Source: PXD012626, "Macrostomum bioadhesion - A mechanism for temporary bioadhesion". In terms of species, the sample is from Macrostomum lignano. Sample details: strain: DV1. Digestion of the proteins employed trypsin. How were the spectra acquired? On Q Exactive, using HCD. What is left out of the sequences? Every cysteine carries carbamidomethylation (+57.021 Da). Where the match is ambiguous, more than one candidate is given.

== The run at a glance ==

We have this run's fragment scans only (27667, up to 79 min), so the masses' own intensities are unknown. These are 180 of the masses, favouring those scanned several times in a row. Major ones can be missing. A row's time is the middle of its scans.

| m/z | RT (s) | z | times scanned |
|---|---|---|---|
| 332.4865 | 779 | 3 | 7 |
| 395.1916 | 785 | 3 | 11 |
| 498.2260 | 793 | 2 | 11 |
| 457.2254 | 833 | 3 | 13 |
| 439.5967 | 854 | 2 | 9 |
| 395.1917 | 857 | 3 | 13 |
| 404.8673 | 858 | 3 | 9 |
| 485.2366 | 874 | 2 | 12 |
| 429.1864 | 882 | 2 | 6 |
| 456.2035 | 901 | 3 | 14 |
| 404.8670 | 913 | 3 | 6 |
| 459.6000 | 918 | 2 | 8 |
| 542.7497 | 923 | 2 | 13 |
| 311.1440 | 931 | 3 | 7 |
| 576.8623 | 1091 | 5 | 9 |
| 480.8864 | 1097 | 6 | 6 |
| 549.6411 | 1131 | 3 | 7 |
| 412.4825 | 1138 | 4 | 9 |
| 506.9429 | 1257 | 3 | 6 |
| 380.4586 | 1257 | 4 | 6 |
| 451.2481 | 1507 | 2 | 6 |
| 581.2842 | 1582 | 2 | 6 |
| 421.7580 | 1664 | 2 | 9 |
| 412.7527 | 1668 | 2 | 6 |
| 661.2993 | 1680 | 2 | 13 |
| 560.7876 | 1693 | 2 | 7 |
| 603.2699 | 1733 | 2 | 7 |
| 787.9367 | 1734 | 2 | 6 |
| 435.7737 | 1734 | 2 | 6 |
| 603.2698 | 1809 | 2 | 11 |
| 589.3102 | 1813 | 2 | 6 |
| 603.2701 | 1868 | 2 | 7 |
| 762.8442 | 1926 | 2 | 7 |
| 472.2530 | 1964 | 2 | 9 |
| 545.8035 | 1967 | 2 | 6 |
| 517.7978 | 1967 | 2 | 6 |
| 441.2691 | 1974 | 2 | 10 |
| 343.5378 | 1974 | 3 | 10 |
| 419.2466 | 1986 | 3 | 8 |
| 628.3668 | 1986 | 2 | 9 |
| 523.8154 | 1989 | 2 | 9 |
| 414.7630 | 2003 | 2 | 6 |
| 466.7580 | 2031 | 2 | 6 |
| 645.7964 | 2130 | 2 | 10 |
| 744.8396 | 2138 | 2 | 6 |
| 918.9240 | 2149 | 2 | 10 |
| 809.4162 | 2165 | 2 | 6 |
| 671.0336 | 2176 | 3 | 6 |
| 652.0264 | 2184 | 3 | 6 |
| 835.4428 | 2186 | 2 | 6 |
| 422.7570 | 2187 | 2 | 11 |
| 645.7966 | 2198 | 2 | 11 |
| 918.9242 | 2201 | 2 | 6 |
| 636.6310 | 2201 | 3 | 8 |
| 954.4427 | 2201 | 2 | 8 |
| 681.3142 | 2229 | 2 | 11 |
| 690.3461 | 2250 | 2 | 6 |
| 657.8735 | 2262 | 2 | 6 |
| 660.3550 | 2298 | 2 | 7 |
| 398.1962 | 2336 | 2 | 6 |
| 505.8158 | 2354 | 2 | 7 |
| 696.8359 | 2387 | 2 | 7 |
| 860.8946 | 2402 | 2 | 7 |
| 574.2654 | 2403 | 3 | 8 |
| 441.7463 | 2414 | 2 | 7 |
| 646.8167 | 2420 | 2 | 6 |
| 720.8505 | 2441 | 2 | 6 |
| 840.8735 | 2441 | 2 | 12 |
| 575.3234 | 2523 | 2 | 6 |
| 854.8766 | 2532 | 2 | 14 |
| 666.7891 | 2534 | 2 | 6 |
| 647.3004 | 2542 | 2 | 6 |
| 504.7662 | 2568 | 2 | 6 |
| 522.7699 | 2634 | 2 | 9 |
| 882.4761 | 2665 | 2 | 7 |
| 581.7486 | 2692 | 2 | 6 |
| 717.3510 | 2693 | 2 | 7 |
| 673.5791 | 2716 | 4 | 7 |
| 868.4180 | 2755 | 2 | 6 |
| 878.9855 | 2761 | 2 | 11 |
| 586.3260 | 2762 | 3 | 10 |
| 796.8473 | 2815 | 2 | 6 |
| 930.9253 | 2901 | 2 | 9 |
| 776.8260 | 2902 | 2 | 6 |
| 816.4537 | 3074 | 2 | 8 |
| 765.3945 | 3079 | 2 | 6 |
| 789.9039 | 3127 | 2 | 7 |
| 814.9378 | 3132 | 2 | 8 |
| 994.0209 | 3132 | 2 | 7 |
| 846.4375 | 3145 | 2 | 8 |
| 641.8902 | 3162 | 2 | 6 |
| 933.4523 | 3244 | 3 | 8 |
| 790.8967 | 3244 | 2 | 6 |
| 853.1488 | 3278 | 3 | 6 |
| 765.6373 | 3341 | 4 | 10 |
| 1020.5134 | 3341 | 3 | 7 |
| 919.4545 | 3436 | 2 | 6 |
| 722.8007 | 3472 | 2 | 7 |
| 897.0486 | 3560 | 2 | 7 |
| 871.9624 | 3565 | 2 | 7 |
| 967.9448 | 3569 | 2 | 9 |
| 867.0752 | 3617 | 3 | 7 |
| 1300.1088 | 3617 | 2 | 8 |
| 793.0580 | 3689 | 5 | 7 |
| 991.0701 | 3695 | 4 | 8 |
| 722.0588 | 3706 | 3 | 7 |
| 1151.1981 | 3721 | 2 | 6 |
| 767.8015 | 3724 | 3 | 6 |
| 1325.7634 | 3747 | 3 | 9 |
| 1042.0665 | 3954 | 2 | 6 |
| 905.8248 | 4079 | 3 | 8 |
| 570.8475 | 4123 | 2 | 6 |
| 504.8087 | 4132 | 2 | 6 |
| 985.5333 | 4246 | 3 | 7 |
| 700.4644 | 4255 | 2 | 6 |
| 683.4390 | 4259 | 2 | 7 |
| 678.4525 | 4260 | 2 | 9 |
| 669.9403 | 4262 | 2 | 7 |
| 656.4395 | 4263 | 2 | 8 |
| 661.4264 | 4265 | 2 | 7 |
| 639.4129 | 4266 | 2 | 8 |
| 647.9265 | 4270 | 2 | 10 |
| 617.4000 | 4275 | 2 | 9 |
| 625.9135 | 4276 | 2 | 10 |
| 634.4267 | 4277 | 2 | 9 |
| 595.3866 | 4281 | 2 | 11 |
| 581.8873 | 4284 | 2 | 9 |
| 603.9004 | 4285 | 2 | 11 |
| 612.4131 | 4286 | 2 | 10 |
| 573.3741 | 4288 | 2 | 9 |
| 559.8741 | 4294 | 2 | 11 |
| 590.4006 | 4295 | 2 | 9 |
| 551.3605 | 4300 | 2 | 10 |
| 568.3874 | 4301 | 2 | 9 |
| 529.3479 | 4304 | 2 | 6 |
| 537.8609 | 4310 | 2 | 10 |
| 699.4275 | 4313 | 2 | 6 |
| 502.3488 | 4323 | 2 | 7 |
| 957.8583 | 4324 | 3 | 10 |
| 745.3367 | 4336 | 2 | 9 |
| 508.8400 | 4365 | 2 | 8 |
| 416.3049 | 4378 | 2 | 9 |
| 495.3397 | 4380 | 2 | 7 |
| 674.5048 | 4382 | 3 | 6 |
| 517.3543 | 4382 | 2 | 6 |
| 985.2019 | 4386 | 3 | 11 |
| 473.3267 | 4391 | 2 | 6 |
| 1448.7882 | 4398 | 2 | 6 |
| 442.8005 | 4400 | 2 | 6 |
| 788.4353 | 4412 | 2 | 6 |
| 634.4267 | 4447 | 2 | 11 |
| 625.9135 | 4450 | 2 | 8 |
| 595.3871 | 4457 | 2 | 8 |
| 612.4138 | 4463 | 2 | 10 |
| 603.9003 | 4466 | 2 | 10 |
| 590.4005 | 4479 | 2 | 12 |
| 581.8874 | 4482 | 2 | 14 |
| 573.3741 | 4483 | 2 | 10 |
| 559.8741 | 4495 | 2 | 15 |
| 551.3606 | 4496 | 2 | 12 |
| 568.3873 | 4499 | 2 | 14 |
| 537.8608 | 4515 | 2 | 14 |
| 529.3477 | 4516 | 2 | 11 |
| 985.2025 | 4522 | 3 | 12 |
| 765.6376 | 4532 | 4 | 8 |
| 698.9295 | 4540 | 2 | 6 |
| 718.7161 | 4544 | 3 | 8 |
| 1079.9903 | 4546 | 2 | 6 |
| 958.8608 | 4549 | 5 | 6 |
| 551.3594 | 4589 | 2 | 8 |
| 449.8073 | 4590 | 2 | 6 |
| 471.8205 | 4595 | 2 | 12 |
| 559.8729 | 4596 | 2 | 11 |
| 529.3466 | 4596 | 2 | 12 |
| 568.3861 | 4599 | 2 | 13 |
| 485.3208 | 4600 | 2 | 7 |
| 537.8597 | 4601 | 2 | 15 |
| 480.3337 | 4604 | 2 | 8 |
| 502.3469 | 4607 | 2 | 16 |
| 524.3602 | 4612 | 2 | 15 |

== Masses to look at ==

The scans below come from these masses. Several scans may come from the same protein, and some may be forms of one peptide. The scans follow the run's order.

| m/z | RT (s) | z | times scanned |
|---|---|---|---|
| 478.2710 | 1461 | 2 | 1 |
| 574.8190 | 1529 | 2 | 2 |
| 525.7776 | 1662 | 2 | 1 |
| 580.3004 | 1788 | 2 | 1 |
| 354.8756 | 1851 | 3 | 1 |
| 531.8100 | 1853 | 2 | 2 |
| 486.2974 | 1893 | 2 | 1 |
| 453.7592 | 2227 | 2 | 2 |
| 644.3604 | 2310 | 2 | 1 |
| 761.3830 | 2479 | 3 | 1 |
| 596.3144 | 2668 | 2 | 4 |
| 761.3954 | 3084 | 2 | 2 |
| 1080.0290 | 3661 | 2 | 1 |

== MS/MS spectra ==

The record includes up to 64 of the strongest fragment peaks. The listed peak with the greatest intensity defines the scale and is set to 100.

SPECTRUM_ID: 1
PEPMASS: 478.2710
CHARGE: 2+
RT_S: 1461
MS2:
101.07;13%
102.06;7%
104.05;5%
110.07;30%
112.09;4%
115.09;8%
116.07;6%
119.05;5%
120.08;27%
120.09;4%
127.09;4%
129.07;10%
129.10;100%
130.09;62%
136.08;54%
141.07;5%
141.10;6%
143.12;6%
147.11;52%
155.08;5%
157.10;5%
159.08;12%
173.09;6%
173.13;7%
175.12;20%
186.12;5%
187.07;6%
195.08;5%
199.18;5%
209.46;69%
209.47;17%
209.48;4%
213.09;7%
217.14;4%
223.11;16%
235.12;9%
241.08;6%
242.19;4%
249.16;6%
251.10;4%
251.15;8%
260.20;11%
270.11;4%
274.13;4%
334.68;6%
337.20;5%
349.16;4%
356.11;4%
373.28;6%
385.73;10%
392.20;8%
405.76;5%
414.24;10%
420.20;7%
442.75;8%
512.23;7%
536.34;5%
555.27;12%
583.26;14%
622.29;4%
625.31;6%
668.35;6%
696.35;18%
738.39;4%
Fragment matches: y1 +K at 147.11; y2 +L at 260.20; y3 +L at 373.28; y4 +Y at 536.34; y5++ +H at 337.20; y6++ +P at 385.73; y7++ +G at 414.24; y8++ +G at 442.75; b2 +AG at 129.07; b5 +GPH at 420.20; b6 +Y at 583.26; b7 +L at 696.35; y1-H2O at 129.10; y1-NH3 at 130.09; y2-H2O at 242.19; a2 at 101.07; a5 at 392.20; a6 at 555.27; a7 at 668.35; internal GGPH at 349.16; Imm-H at 110.07; Imm-Y at 136.08
Putative peptide: AGGPHYLLK - high

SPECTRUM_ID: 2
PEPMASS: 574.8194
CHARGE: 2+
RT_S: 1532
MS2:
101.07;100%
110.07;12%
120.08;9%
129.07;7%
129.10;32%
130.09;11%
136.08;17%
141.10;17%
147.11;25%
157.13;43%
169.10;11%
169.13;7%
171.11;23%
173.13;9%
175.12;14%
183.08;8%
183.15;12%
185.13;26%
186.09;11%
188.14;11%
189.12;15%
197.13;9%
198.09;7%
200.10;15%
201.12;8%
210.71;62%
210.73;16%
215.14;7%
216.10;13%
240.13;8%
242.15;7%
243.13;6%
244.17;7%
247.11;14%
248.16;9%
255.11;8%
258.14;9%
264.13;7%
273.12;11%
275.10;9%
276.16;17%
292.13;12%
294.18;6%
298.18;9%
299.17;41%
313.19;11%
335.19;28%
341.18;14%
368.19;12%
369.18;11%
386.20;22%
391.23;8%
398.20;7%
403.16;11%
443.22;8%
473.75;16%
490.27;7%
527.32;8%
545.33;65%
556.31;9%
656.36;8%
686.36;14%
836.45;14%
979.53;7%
Fragment matches: y1 +K at 147.11; y2 +T at 248.16; y3 +S at 335.19; y5 +PI at 545.33; y7 +YQ at 836.45; b2 +LA at 185.13; b3 +Q at 313.19; y1-H2O at 129.10; y1-NH3 at 130.09; y5-H2O at 527.32; y6-NH3 at 656.36; y8-H2O++ at 473.75; a2 at 157.13; internal PIS at 298.18; Imm-Q at 101.07; Imm-Y at 136.08
Putative peptide: LAQYQPISTK - high

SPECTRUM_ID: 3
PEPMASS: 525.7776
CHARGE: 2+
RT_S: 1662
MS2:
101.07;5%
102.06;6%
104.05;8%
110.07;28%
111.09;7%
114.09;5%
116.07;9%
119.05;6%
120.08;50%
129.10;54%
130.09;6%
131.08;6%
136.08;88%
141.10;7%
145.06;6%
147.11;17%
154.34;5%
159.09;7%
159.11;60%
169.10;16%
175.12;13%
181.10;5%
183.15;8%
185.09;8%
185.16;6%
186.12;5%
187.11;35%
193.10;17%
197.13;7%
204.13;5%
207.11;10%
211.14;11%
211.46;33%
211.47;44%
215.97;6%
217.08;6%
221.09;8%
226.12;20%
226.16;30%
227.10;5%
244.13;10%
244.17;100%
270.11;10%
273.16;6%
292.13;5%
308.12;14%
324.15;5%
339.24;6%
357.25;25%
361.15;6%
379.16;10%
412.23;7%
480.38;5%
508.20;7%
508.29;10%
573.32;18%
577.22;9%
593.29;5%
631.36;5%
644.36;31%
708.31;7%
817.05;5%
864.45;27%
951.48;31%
Fragment matches: y1 +K at 147.11; y2 +P at 244.17; y3 +L at 357.25; y5 +SE at 573.32; y6 +A at 644.36; y8 +GY at 864.45; y9 +S at 951.48; b2 +VS at 187.11; b3 +G at 244.13; y1-H2O at 129.10; y1-NH3 at 130.09; y2-H2O at 226.16; y3-H2O at 339.24; b2-H2O at 169.10; b3-H2O at 226.12; a2 at 159.11; internal SG at 145.06; internal LP-CO at 183.15; internal GY-CO at 193.10; internal LP at 211.14; internal SE at 217.08; internal GY at 221.09; internal GYA at 292.13; internal SGY at 308.12; internal SGYA at 379.16; Imm-E at 102.06; Imm-Y at 136.08
Putative peptide: VSGYASELPK - high

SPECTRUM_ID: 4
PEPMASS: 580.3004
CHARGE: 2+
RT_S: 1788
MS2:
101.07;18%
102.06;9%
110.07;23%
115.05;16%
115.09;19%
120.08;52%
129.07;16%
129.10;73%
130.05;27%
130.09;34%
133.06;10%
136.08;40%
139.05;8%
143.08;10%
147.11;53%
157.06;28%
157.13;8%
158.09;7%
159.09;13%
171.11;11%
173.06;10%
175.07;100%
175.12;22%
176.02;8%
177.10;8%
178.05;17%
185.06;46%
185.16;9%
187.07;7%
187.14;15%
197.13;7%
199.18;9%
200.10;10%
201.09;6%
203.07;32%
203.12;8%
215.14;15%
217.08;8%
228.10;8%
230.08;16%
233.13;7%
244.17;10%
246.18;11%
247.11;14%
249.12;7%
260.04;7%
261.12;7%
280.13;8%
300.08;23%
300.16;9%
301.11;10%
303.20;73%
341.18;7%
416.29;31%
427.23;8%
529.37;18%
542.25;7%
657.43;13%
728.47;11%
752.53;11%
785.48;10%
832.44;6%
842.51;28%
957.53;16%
Fragment matches: y1 +K at 147.11; y2 +V at 246.18; y3 +G at 303.20; y4 +I at 416.29; y5 +L at 529.37; y6 +Q at 657.43; y7 +A at 728.47; y8 +G at 785.48; y9 +G at 842.51; y10 +D at 957.53; b2 +DS at 203.07; y1-H2O at 129.10; y1-NH3 at 130.09; b2-H2O at 185.06; b3-H2O at 300.08; a2 at 175.07; internal GG at 115.05; internal GA at 129.07; internal IG at 171.11; internal DG at 173.06; internal AQ at 200.10; internal DGG at 230.08; internal DGGA at 301.11; Imm-Q at 101.07
Putative peptide: DSDGGAQLIGVK - high

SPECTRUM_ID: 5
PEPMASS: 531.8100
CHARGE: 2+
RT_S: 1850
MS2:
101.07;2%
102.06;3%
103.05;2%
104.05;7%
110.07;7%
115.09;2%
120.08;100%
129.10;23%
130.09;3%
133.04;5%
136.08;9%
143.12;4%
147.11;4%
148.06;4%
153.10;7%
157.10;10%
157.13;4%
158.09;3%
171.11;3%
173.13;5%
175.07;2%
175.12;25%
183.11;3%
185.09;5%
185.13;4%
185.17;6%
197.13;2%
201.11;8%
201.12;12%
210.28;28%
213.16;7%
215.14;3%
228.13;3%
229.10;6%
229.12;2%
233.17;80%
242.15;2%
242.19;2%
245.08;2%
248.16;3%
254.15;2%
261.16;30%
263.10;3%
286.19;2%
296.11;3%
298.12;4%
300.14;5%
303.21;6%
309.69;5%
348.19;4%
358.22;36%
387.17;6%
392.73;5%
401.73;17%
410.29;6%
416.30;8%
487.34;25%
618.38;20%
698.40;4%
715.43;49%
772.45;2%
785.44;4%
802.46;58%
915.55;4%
Fragment matches: y1 +R at 175.12; y2 +K at 303.21; y3 +I at 416.30; y4 +A at 487.34; y5 +M at 618.38; y5++ at 309.69; y6 +P at 715.43; y6++ at 358.22; y7 +S at 802.46; y7++ at 401.73; y8 +L at 915.55; b2 +FL at 261.16; b3 +S at 348.19; y1-NH3 at 158.09; y2-NH3 at 286.19; y6-NH3 at 698.40; y7-NH3 at 785.44; y7-H2O++ at 392.73; a2 at 233.17; internal SP-CO at 157.10; internal AI-CO at 157.13; internal LS-CO at 173.13; internal LS-H2O at 183.11; internal SP at 185.09; internal AI at 185.13; internal PM-CO at 201.11; internal LS at 201.12; internal PM at 229.10; internal IK at 242.19; internal PMA at 300.14; internal SPMA at 387.17; Imm-M at 104.05; Imm-F at 120.08
Putative peptide: FLSPMAIKR - high

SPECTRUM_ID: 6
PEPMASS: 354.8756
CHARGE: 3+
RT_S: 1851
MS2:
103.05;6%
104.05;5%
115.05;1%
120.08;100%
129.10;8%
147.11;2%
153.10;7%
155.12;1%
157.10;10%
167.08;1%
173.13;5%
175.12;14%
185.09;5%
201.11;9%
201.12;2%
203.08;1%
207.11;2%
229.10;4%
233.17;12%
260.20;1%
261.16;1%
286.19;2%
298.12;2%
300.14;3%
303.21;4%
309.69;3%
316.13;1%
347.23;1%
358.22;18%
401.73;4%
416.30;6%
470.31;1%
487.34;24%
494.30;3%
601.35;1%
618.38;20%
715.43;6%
Same neutral mass as scan 5, at another charge and at about the same time. Shared peaks include scan 5's y2, y3, y4, y5, y5++, y6, y6++ and y7++.
Fragment matches: y1 +R at 175.12; y2 +K at 303.21; y3 +I at 416.30; y4 +A at 487.34; y5 +M at 618.38; y5++ at 309.69; y6 +P at 715.43; y6++ at 358.22; y7++ +S at 401.73; b2 +FL at 261.16; y2-NH3 at 286.19; y4-NH3 at 470.31; y5-NH3 at 601.35; a2 at 233.17; internal SP-CO at 157.10; internal SP-H2O at 167.08; internal LS-CO at 173.13; internal SP at 185.09; internal PM-CO at 201.11; internal LS at 201.12; internal MA at 203.08; internal PM at 229.10; internal SPM-H2O at 298.12; internal PMA at 300.14; internal SPM at 316.13; Imm-M at 104.05; Imm-F at 120.08
Putative peptide: FLSPMAIKR - high

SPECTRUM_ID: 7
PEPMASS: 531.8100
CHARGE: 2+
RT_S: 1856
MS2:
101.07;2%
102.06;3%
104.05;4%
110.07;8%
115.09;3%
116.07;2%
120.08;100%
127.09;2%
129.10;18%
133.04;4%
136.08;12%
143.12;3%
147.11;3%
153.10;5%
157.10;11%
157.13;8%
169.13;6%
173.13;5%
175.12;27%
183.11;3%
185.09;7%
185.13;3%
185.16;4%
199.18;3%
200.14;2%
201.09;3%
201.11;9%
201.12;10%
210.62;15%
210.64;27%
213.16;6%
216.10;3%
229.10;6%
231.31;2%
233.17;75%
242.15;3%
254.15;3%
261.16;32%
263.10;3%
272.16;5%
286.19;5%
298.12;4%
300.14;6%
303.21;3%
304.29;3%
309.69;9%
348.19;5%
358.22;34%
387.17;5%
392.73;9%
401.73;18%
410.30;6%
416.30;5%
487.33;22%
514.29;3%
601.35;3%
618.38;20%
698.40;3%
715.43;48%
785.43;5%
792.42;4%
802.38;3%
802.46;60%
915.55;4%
The same precursor as scan 5 and at about the same time. Shared peaks include scan 5's y4, y5, y5++, y6, y6++, y7, y7++ and y8.
Fragment matches: y1 +R at 175.12; y2 +K at 303.21; y3 +I at 416.30; y4 +A at 487.33; y5 +M at 618.38; y5++ at 309.69; y6 +P at 715.43; y6++ at 358.22; y7 +S at 802.46; y7++ at 401.73; y8 +L at 915.55; b2 +FL at 261.16; b3 +S at 348.19; y2-NH3 at 286.19; y5-NH3 at 601.35; y6-NH3 at 698.40; y7-NH3 at 785.43; y7-H2O++ at 392.73; a2 at 233.17; internal SP-CO at 157.10; internal AI-CO at 157.13; internal LS-CO at 173.13; internal LS-H2O at 183.11; internal SP at 185.09; internal AI at 185.13; internal PM-CO at 201.11; internal LS at 201.12; internal PM at 229.10; internal PMA at 300.14; internal SPMA at 387.17; Imm-M at 104.05; Imm-F at 120.08
Putative peptide: FLSPMAIKR - high

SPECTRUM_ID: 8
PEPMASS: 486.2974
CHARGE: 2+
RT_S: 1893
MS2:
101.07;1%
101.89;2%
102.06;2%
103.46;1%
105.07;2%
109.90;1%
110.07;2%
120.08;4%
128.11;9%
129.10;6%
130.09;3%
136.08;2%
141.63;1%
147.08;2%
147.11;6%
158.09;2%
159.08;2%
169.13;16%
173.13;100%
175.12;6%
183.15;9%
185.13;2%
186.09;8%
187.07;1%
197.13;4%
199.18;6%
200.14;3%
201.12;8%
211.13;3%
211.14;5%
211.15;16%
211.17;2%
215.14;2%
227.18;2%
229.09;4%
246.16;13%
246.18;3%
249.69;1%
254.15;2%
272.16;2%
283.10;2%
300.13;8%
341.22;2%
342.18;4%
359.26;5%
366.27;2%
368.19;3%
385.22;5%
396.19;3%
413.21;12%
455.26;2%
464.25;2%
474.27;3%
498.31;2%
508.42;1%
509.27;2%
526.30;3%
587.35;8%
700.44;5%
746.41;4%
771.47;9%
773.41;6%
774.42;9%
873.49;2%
Fragment matches: y1 +K at 147.11; y2 +V at 246.18; y3 +I at 359.26; y6 +NNL at 700.44; y7 +A at 771.47; b2 +SI at 201.12; b3 +A at 272.16; y1-H2O at 129.10; y1-NH3 at 130.09; b3-H2O at 254.15; b4-H2O at 368.19; a2 at 173.13; internal ANN at 300.13; internal NLI at 341.22; internal NNL at 342.18; internal IANN at 413.21; internal NNLI at 455.26
Putative peptide: SIANNLIVK - medium

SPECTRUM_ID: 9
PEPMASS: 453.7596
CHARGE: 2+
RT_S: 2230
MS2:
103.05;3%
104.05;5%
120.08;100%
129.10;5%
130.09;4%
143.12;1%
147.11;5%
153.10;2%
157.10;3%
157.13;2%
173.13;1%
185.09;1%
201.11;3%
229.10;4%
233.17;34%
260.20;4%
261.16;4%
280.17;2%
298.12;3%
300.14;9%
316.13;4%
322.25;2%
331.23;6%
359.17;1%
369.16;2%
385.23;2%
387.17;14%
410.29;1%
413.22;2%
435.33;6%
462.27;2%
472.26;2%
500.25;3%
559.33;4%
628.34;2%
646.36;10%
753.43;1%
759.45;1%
Compared with scan 6, the neutral mass is about 156.10 Da lighter. Shared peaks include that scan's b2. Shifted by that mass: scan 6's y2 to 147.11 (y1 here), y3 to 260.20 (y2 here), y4 to 331.23 (y3 here), y5 to 462.27 (y4 here), y6 to 559.33 (y5 here).
Fragment matches: y1 +K at 147.11; y2 +I at 260.20; y3 +A at 331.23; y4 +M at 462.27; y5 +P at 559.33; y5++ at 280.17; y6 +S at 646.36; y7 +L at 759.45; b2 +FL at 261.16; y1-H2O at 129.10; y1-NH3 at 130.09; y6-H2O at 628.34; a2 at 233.17; internal SP-CO at 157.10; internal SP at 185.09; internal PM-CO at 201.11; internal PM at 229.10; internal SPM-H2O at 298.12; internal PMA at 300.14; internal SPM at 316.13; internal SPMA at 387.17; internal PMAI at 413.22; Imm-M at 104.05; Imm-F at 120.08
Putative peptide: FLSPMAIK - high

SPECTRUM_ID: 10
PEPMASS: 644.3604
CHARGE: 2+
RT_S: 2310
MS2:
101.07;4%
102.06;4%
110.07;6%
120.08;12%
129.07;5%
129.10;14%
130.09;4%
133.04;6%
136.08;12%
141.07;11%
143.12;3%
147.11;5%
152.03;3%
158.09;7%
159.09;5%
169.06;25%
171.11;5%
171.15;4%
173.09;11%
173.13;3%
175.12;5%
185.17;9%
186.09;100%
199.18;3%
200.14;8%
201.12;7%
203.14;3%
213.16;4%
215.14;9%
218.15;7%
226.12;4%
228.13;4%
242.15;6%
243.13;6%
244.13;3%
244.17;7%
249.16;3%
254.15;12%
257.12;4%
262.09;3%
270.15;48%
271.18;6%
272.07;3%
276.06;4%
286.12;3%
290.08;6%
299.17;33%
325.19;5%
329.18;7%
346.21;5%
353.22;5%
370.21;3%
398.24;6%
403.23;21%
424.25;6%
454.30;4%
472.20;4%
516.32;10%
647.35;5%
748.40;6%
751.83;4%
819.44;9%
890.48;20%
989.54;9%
Fragment matches: y1 +K at 147.11; y2 +A at 218.15; y3 +Q at 346.21; y4 +G at 403.23; y5 +L at 516.32; y6 +M at 647.35; y7 +T at 748.40; y8 +A at 819.44; y9 +A at 890.48; y10 +V at 989.54; b2 +AN at 186.09; b3 +I at 299.17; b4 +V at 398.24; y1-H2O at 129.10; y1-NH3 at 130.09; y2-H2O at 200.14; y2-NH3 at 201.12; y3-NH3 at 329.18; b2-NH3 at 169.06; a2 at 158.09; a3 at 271.18; internal VA-CO at 143.12; internal VA at 171.11; internal AT at 173.09; internal IV-CO at 185.17; internal IV at 213.16; internal AAT-H2O at 226.12; internal NI at 228.13; internal VAA at 242.15; internal AAT at 244.13; internal GQA at 257.12; internal LGQA at 370.21; Imm-Q at 101.07
Putative peptide: ANIVAATMLGQAK - high

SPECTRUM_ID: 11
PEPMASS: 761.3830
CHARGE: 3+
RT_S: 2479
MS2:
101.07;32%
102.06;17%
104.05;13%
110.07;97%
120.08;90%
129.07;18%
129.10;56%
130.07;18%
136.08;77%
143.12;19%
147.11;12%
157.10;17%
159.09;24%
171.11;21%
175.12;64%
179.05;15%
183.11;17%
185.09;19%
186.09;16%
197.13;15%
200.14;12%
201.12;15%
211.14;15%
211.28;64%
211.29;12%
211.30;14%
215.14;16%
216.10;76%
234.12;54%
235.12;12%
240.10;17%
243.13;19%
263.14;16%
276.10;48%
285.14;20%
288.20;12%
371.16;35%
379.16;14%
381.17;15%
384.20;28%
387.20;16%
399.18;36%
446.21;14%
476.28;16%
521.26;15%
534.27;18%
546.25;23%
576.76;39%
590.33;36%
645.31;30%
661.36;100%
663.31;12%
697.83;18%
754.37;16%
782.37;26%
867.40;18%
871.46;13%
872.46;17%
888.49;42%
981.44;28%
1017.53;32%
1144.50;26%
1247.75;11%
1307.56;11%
Fragment matches: y1 +R at 175.12; y2 +I at 288.20; y4 +ST at 476.28; y5 +N at 590.33; y6 +A at 661.36; y8 +QV at 888.49; y9 +E at 1017.53; b3 +NFH at 399.18; b4 +F at 546.25; b5 +V at 645.31; b6 +H at 782.37; b10++ at 576.76; b12++ +LE at 697.83; y8-NH3 at 871.46; b3-H2O at 381.17; a2 at 234.12; internal VA-CO at 143.12; internal PS-CO at 157.10; internal VA at 171.11; internal PS at 185.09; internal AN at 186.09; internal TI-H2O at 197.13; internal TI at 215.14; internal HP at 235.12; internal LE at 243.13; internal FH at 285.14; internal PSAD at 371.16; internal HFV at 384.20; internal HFVH at 521.26; Imm-Q at 101.07; Imm-E at 102.06; Imm-H at 110.07; Imm-F at 120.08
Putative peptide: NFHFVHPSADLEQVANSTIR - high

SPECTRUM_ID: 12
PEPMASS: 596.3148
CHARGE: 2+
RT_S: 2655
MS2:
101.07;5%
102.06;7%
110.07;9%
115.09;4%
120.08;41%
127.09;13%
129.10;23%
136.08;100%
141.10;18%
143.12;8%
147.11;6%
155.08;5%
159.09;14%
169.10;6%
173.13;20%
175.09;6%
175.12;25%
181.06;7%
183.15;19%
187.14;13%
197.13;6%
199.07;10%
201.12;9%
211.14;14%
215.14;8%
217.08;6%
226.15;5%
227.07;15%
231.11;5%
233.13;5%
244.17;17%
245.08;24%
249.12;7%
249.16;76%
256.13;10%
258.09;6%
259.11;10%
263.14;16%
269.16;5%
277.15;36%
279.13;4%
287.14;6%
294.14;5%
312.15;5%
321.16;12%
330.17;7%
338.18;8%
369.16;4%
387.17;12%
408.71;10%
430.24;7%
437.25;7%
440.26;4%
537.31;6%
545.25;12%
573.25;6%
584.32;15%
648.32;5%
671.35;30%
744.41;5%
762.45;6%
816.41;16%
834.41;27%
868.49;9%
Fragment matches: y1 +K at 147.11; y2 +P at 244.17; y3 +W at 430.24; y5 +SM at 648.32; y7 +PA at 816.41; y7++ at 408.71; b2 +LY at 277.15; y1-H2O at 129.10; y2-H2O at 226.15; a2 at 249.16; internal PAS at 256.13; internal PASM at 387.17; internal PASMW at 573.25; Imm-Y at 136.08; Imm-W at 159.09
Putative peptide: LYVPASMWPK - high

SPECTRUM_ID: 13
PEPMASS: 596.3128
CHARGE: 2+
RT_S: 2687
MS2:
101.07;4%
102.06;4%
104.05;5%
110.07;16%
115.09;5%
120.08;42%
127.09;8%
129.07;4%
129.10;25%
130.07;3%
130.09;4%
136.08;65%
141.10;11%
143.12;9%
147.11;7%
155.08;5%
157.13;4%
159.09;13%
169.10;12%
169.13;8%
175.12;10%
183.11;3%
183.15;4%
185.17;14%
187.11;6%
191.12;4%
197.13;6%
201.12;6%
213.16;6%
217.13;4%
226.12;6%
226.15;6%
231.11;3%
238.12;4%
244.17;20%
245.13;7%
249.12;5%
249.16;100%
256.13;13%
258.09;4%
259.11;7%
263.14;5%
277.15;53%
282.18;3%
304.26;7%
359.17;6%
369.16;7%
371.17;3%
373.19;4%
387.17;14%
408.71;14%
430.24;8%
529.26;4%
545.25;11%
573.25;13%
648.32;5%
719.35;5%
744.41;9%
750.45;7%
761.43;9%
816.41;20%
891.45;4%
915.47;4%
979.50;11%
The same precursor as scan 12. The peaks in common include that scan's b2, y1, y2, y3, y5, y7 and y7++.
Fragment matches: y1 +K at 147.11; y2 +P at 244.17; y3 +W at 430.24; y5 +SM at 648.32; y6 +A at 719.35; y7 +P at 816.41; y7++ at 408.71; y8 +V at 915.47; b2 +LY at 277.15; y1-H2O at 129.10; y1-NH3 at 130.09; y2-H2O at 226.15; a2 at 249.16; internal PA-CO at 141.10; internal PA at 169.10; internal VP-CO at 169.13; internal VP at 197.13; internal PAS-H2O at 238.12; internal PAS at 256.13; internal YV at 263.14; internal PASM at 387.17; internal PASMW at 573.25; Imm-M at 104.05; Imm-Y at 136.08; Imm-W at 159.09
Putative peptide: LYVPASMWPK - high

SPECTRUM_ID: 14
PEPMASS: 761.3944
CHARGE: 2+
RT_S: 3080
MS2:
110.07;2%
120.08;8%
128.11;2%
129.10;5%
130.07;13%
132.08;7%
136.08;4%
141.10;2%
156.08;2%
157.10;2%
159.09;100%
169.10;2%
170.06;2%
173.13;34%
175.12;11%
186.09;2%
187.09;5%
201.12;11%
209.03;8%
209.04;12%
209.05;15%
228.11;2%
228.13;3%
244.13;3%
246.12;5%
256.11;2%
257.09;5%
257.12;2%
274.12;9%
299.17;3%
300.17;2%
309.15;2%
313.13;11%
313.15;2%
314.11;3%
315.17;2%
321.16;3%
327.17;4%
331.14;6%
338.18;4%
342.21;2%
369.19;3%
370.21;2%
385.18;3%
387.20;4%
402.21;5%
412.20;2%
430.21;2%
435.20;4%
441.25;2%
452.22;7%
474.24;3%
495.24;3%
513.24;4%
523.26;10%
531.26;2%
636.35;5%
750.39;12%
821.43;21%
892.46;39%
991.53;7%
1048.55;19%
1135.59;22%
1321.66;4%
Fragment matches: y1 +R at 175.12; y2 +Y at 338.18; y3 +N at 452.22; y4 +A at 523.26; y5 +L at 636.35; y6 +N at 750.39; y7 +A at 821.43; y8 +A at 892.46; y9 +V at 991.53; y10 +G at 1048.55; y11 +S at 1135.59; y12 +W at 1321.66; b2 +SI at 201.12; b3 +W at 387.20; b4 +S at 474.24; b5 +G at 531.26; y2-NH3 at 321.16; y3-NH3 at 435.20; b3-H2O at 369.19; b5-H2O at 513.24; a2 at 173.13; internal GV-CO at 129.10; internal GV at 157.10; internal AN at 186.09; internal NL at 228.13; internal SGV at 244.13; internal WS-CO at 246.12; internal WS-H2O at 256.11; internal AAN at 257.12; internal WS at 274.12; internal ANL at 299.17; internal IW at 300.17; internal WSG-H2O at 313.13; internal SGVA at 315.17; internal WSG at 331.14; internal AANL at 370.21; internal WSGV at 430.21; Imm-Y at 136.08; Imm-W at 159.09
Putative peptide: SIWSGVAANLANYR - high

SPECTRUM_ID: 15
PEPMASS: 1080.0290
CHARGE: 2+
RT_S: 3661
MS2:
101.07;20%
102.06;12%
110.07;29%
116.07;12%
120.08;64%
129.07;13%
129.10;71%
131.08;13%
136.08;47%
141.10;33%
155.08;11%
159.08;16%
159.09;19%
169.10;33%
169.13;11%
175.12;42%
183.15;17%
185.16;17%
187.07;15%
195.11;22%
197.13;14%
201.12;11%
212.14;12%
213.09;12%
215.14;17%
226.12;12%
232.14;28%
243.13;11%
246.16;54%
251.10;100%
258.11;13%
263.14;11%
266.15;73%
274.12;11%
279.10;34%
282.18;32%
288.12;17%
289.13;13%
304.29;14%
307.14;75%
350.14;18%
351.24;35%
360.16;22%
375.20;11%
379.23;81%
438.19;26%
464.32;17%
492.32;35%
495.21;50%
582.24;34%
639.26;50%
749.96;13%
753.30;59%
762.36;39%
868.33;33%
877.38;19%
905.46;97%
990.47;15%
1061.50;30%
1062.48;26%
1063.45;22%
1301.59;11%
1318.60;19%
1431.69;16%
Fragment matches: y1 +R at 175.12; y2 +A at 246.16; y3 +E at 375.20; y6 +NCL at 762.36; y7 +D at 877.38; y8 +I at 990.47; y9 +A at 1061.50; y11 +QE at 1318.60; y12 +I at 1431.69; y16++ at 905.46; b2 +DY at 279.10; b3 +A at 350.14; y11-NH3 at 1301.59; a2 at 251.10; internal APP at 266.15; internal PAL at 282.18; internal PPAL at 379.23; internal PPALI at 492.32; Imm-Q at 101.07; Imm-E at 102.06; Imm-Y at 136.08
Putative peptide: DYAPPALIQEAIDNCLEAR - high

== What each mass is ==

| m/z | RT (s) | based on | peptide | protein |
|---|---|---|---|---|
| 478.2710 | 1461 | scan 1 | AGGPHYLLK | Uncharacterized protein (A0A267FBR3) |
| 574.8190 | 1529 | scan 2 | LAQYQPISTK | Uncharacterized protein (A0A267FBR3) |
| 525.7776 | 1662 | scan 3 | VSGYASELPK | Uncharacterized protein (A0A267FBR3) |
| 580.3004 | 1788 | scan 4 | DSDGGAQLIGVK | Translocon-associated protein subunit beta (A0A267GR83) |
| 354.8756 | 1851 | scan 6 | FLSPMAIKR | Uncharacterized protein (A0A267FBR3) |
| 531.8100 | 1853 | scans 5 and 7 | FLSPMAIKR | Uncharacterized protein (A0A267FBR3) |
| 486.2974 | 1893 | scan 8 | SIANNLIVK (uncertain) | Translocon-associated protein subunit beta (A0A267GR83), if the peptide is right |
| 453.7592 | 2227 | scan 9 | FLSPMAIK | Uncharacterized protein (A0A267FBR3) |
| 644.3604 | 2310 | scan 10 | ANIVAATMLGQAK | Uncharacterized protein (A0A267FBR3) |
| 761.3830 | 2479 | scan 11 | NFHFVHPSADLEQVANSTIR | Uncharacterized protein (A0A267FBR3) |
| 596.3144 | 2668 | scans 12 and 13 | LYVPASMWPK | Uncharacterized protein (A0A267FBR3) |
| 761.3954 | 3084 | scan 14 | SIWSGVAANLANYR | Uncharacterized protein (A0A267FBR3) |
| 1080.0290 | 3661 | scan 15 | DYAPPALIQEAIDNCLEAR | Uncharacterized protein (A0A267FBR3) |

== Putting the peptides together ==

- Scans 1, 2, 3, 5, 6, 7, 9, 10, 11, 12, 13, 14 and 15: 10 peptides of Uncharacterized protein (BOX15_Mlig018145g1, A0A267FBR3). These scans cover residues 104-122, 150-162, 189-198, 302-315, 328-347, 363-372, 409-418 and 543-560 of its 575 residues.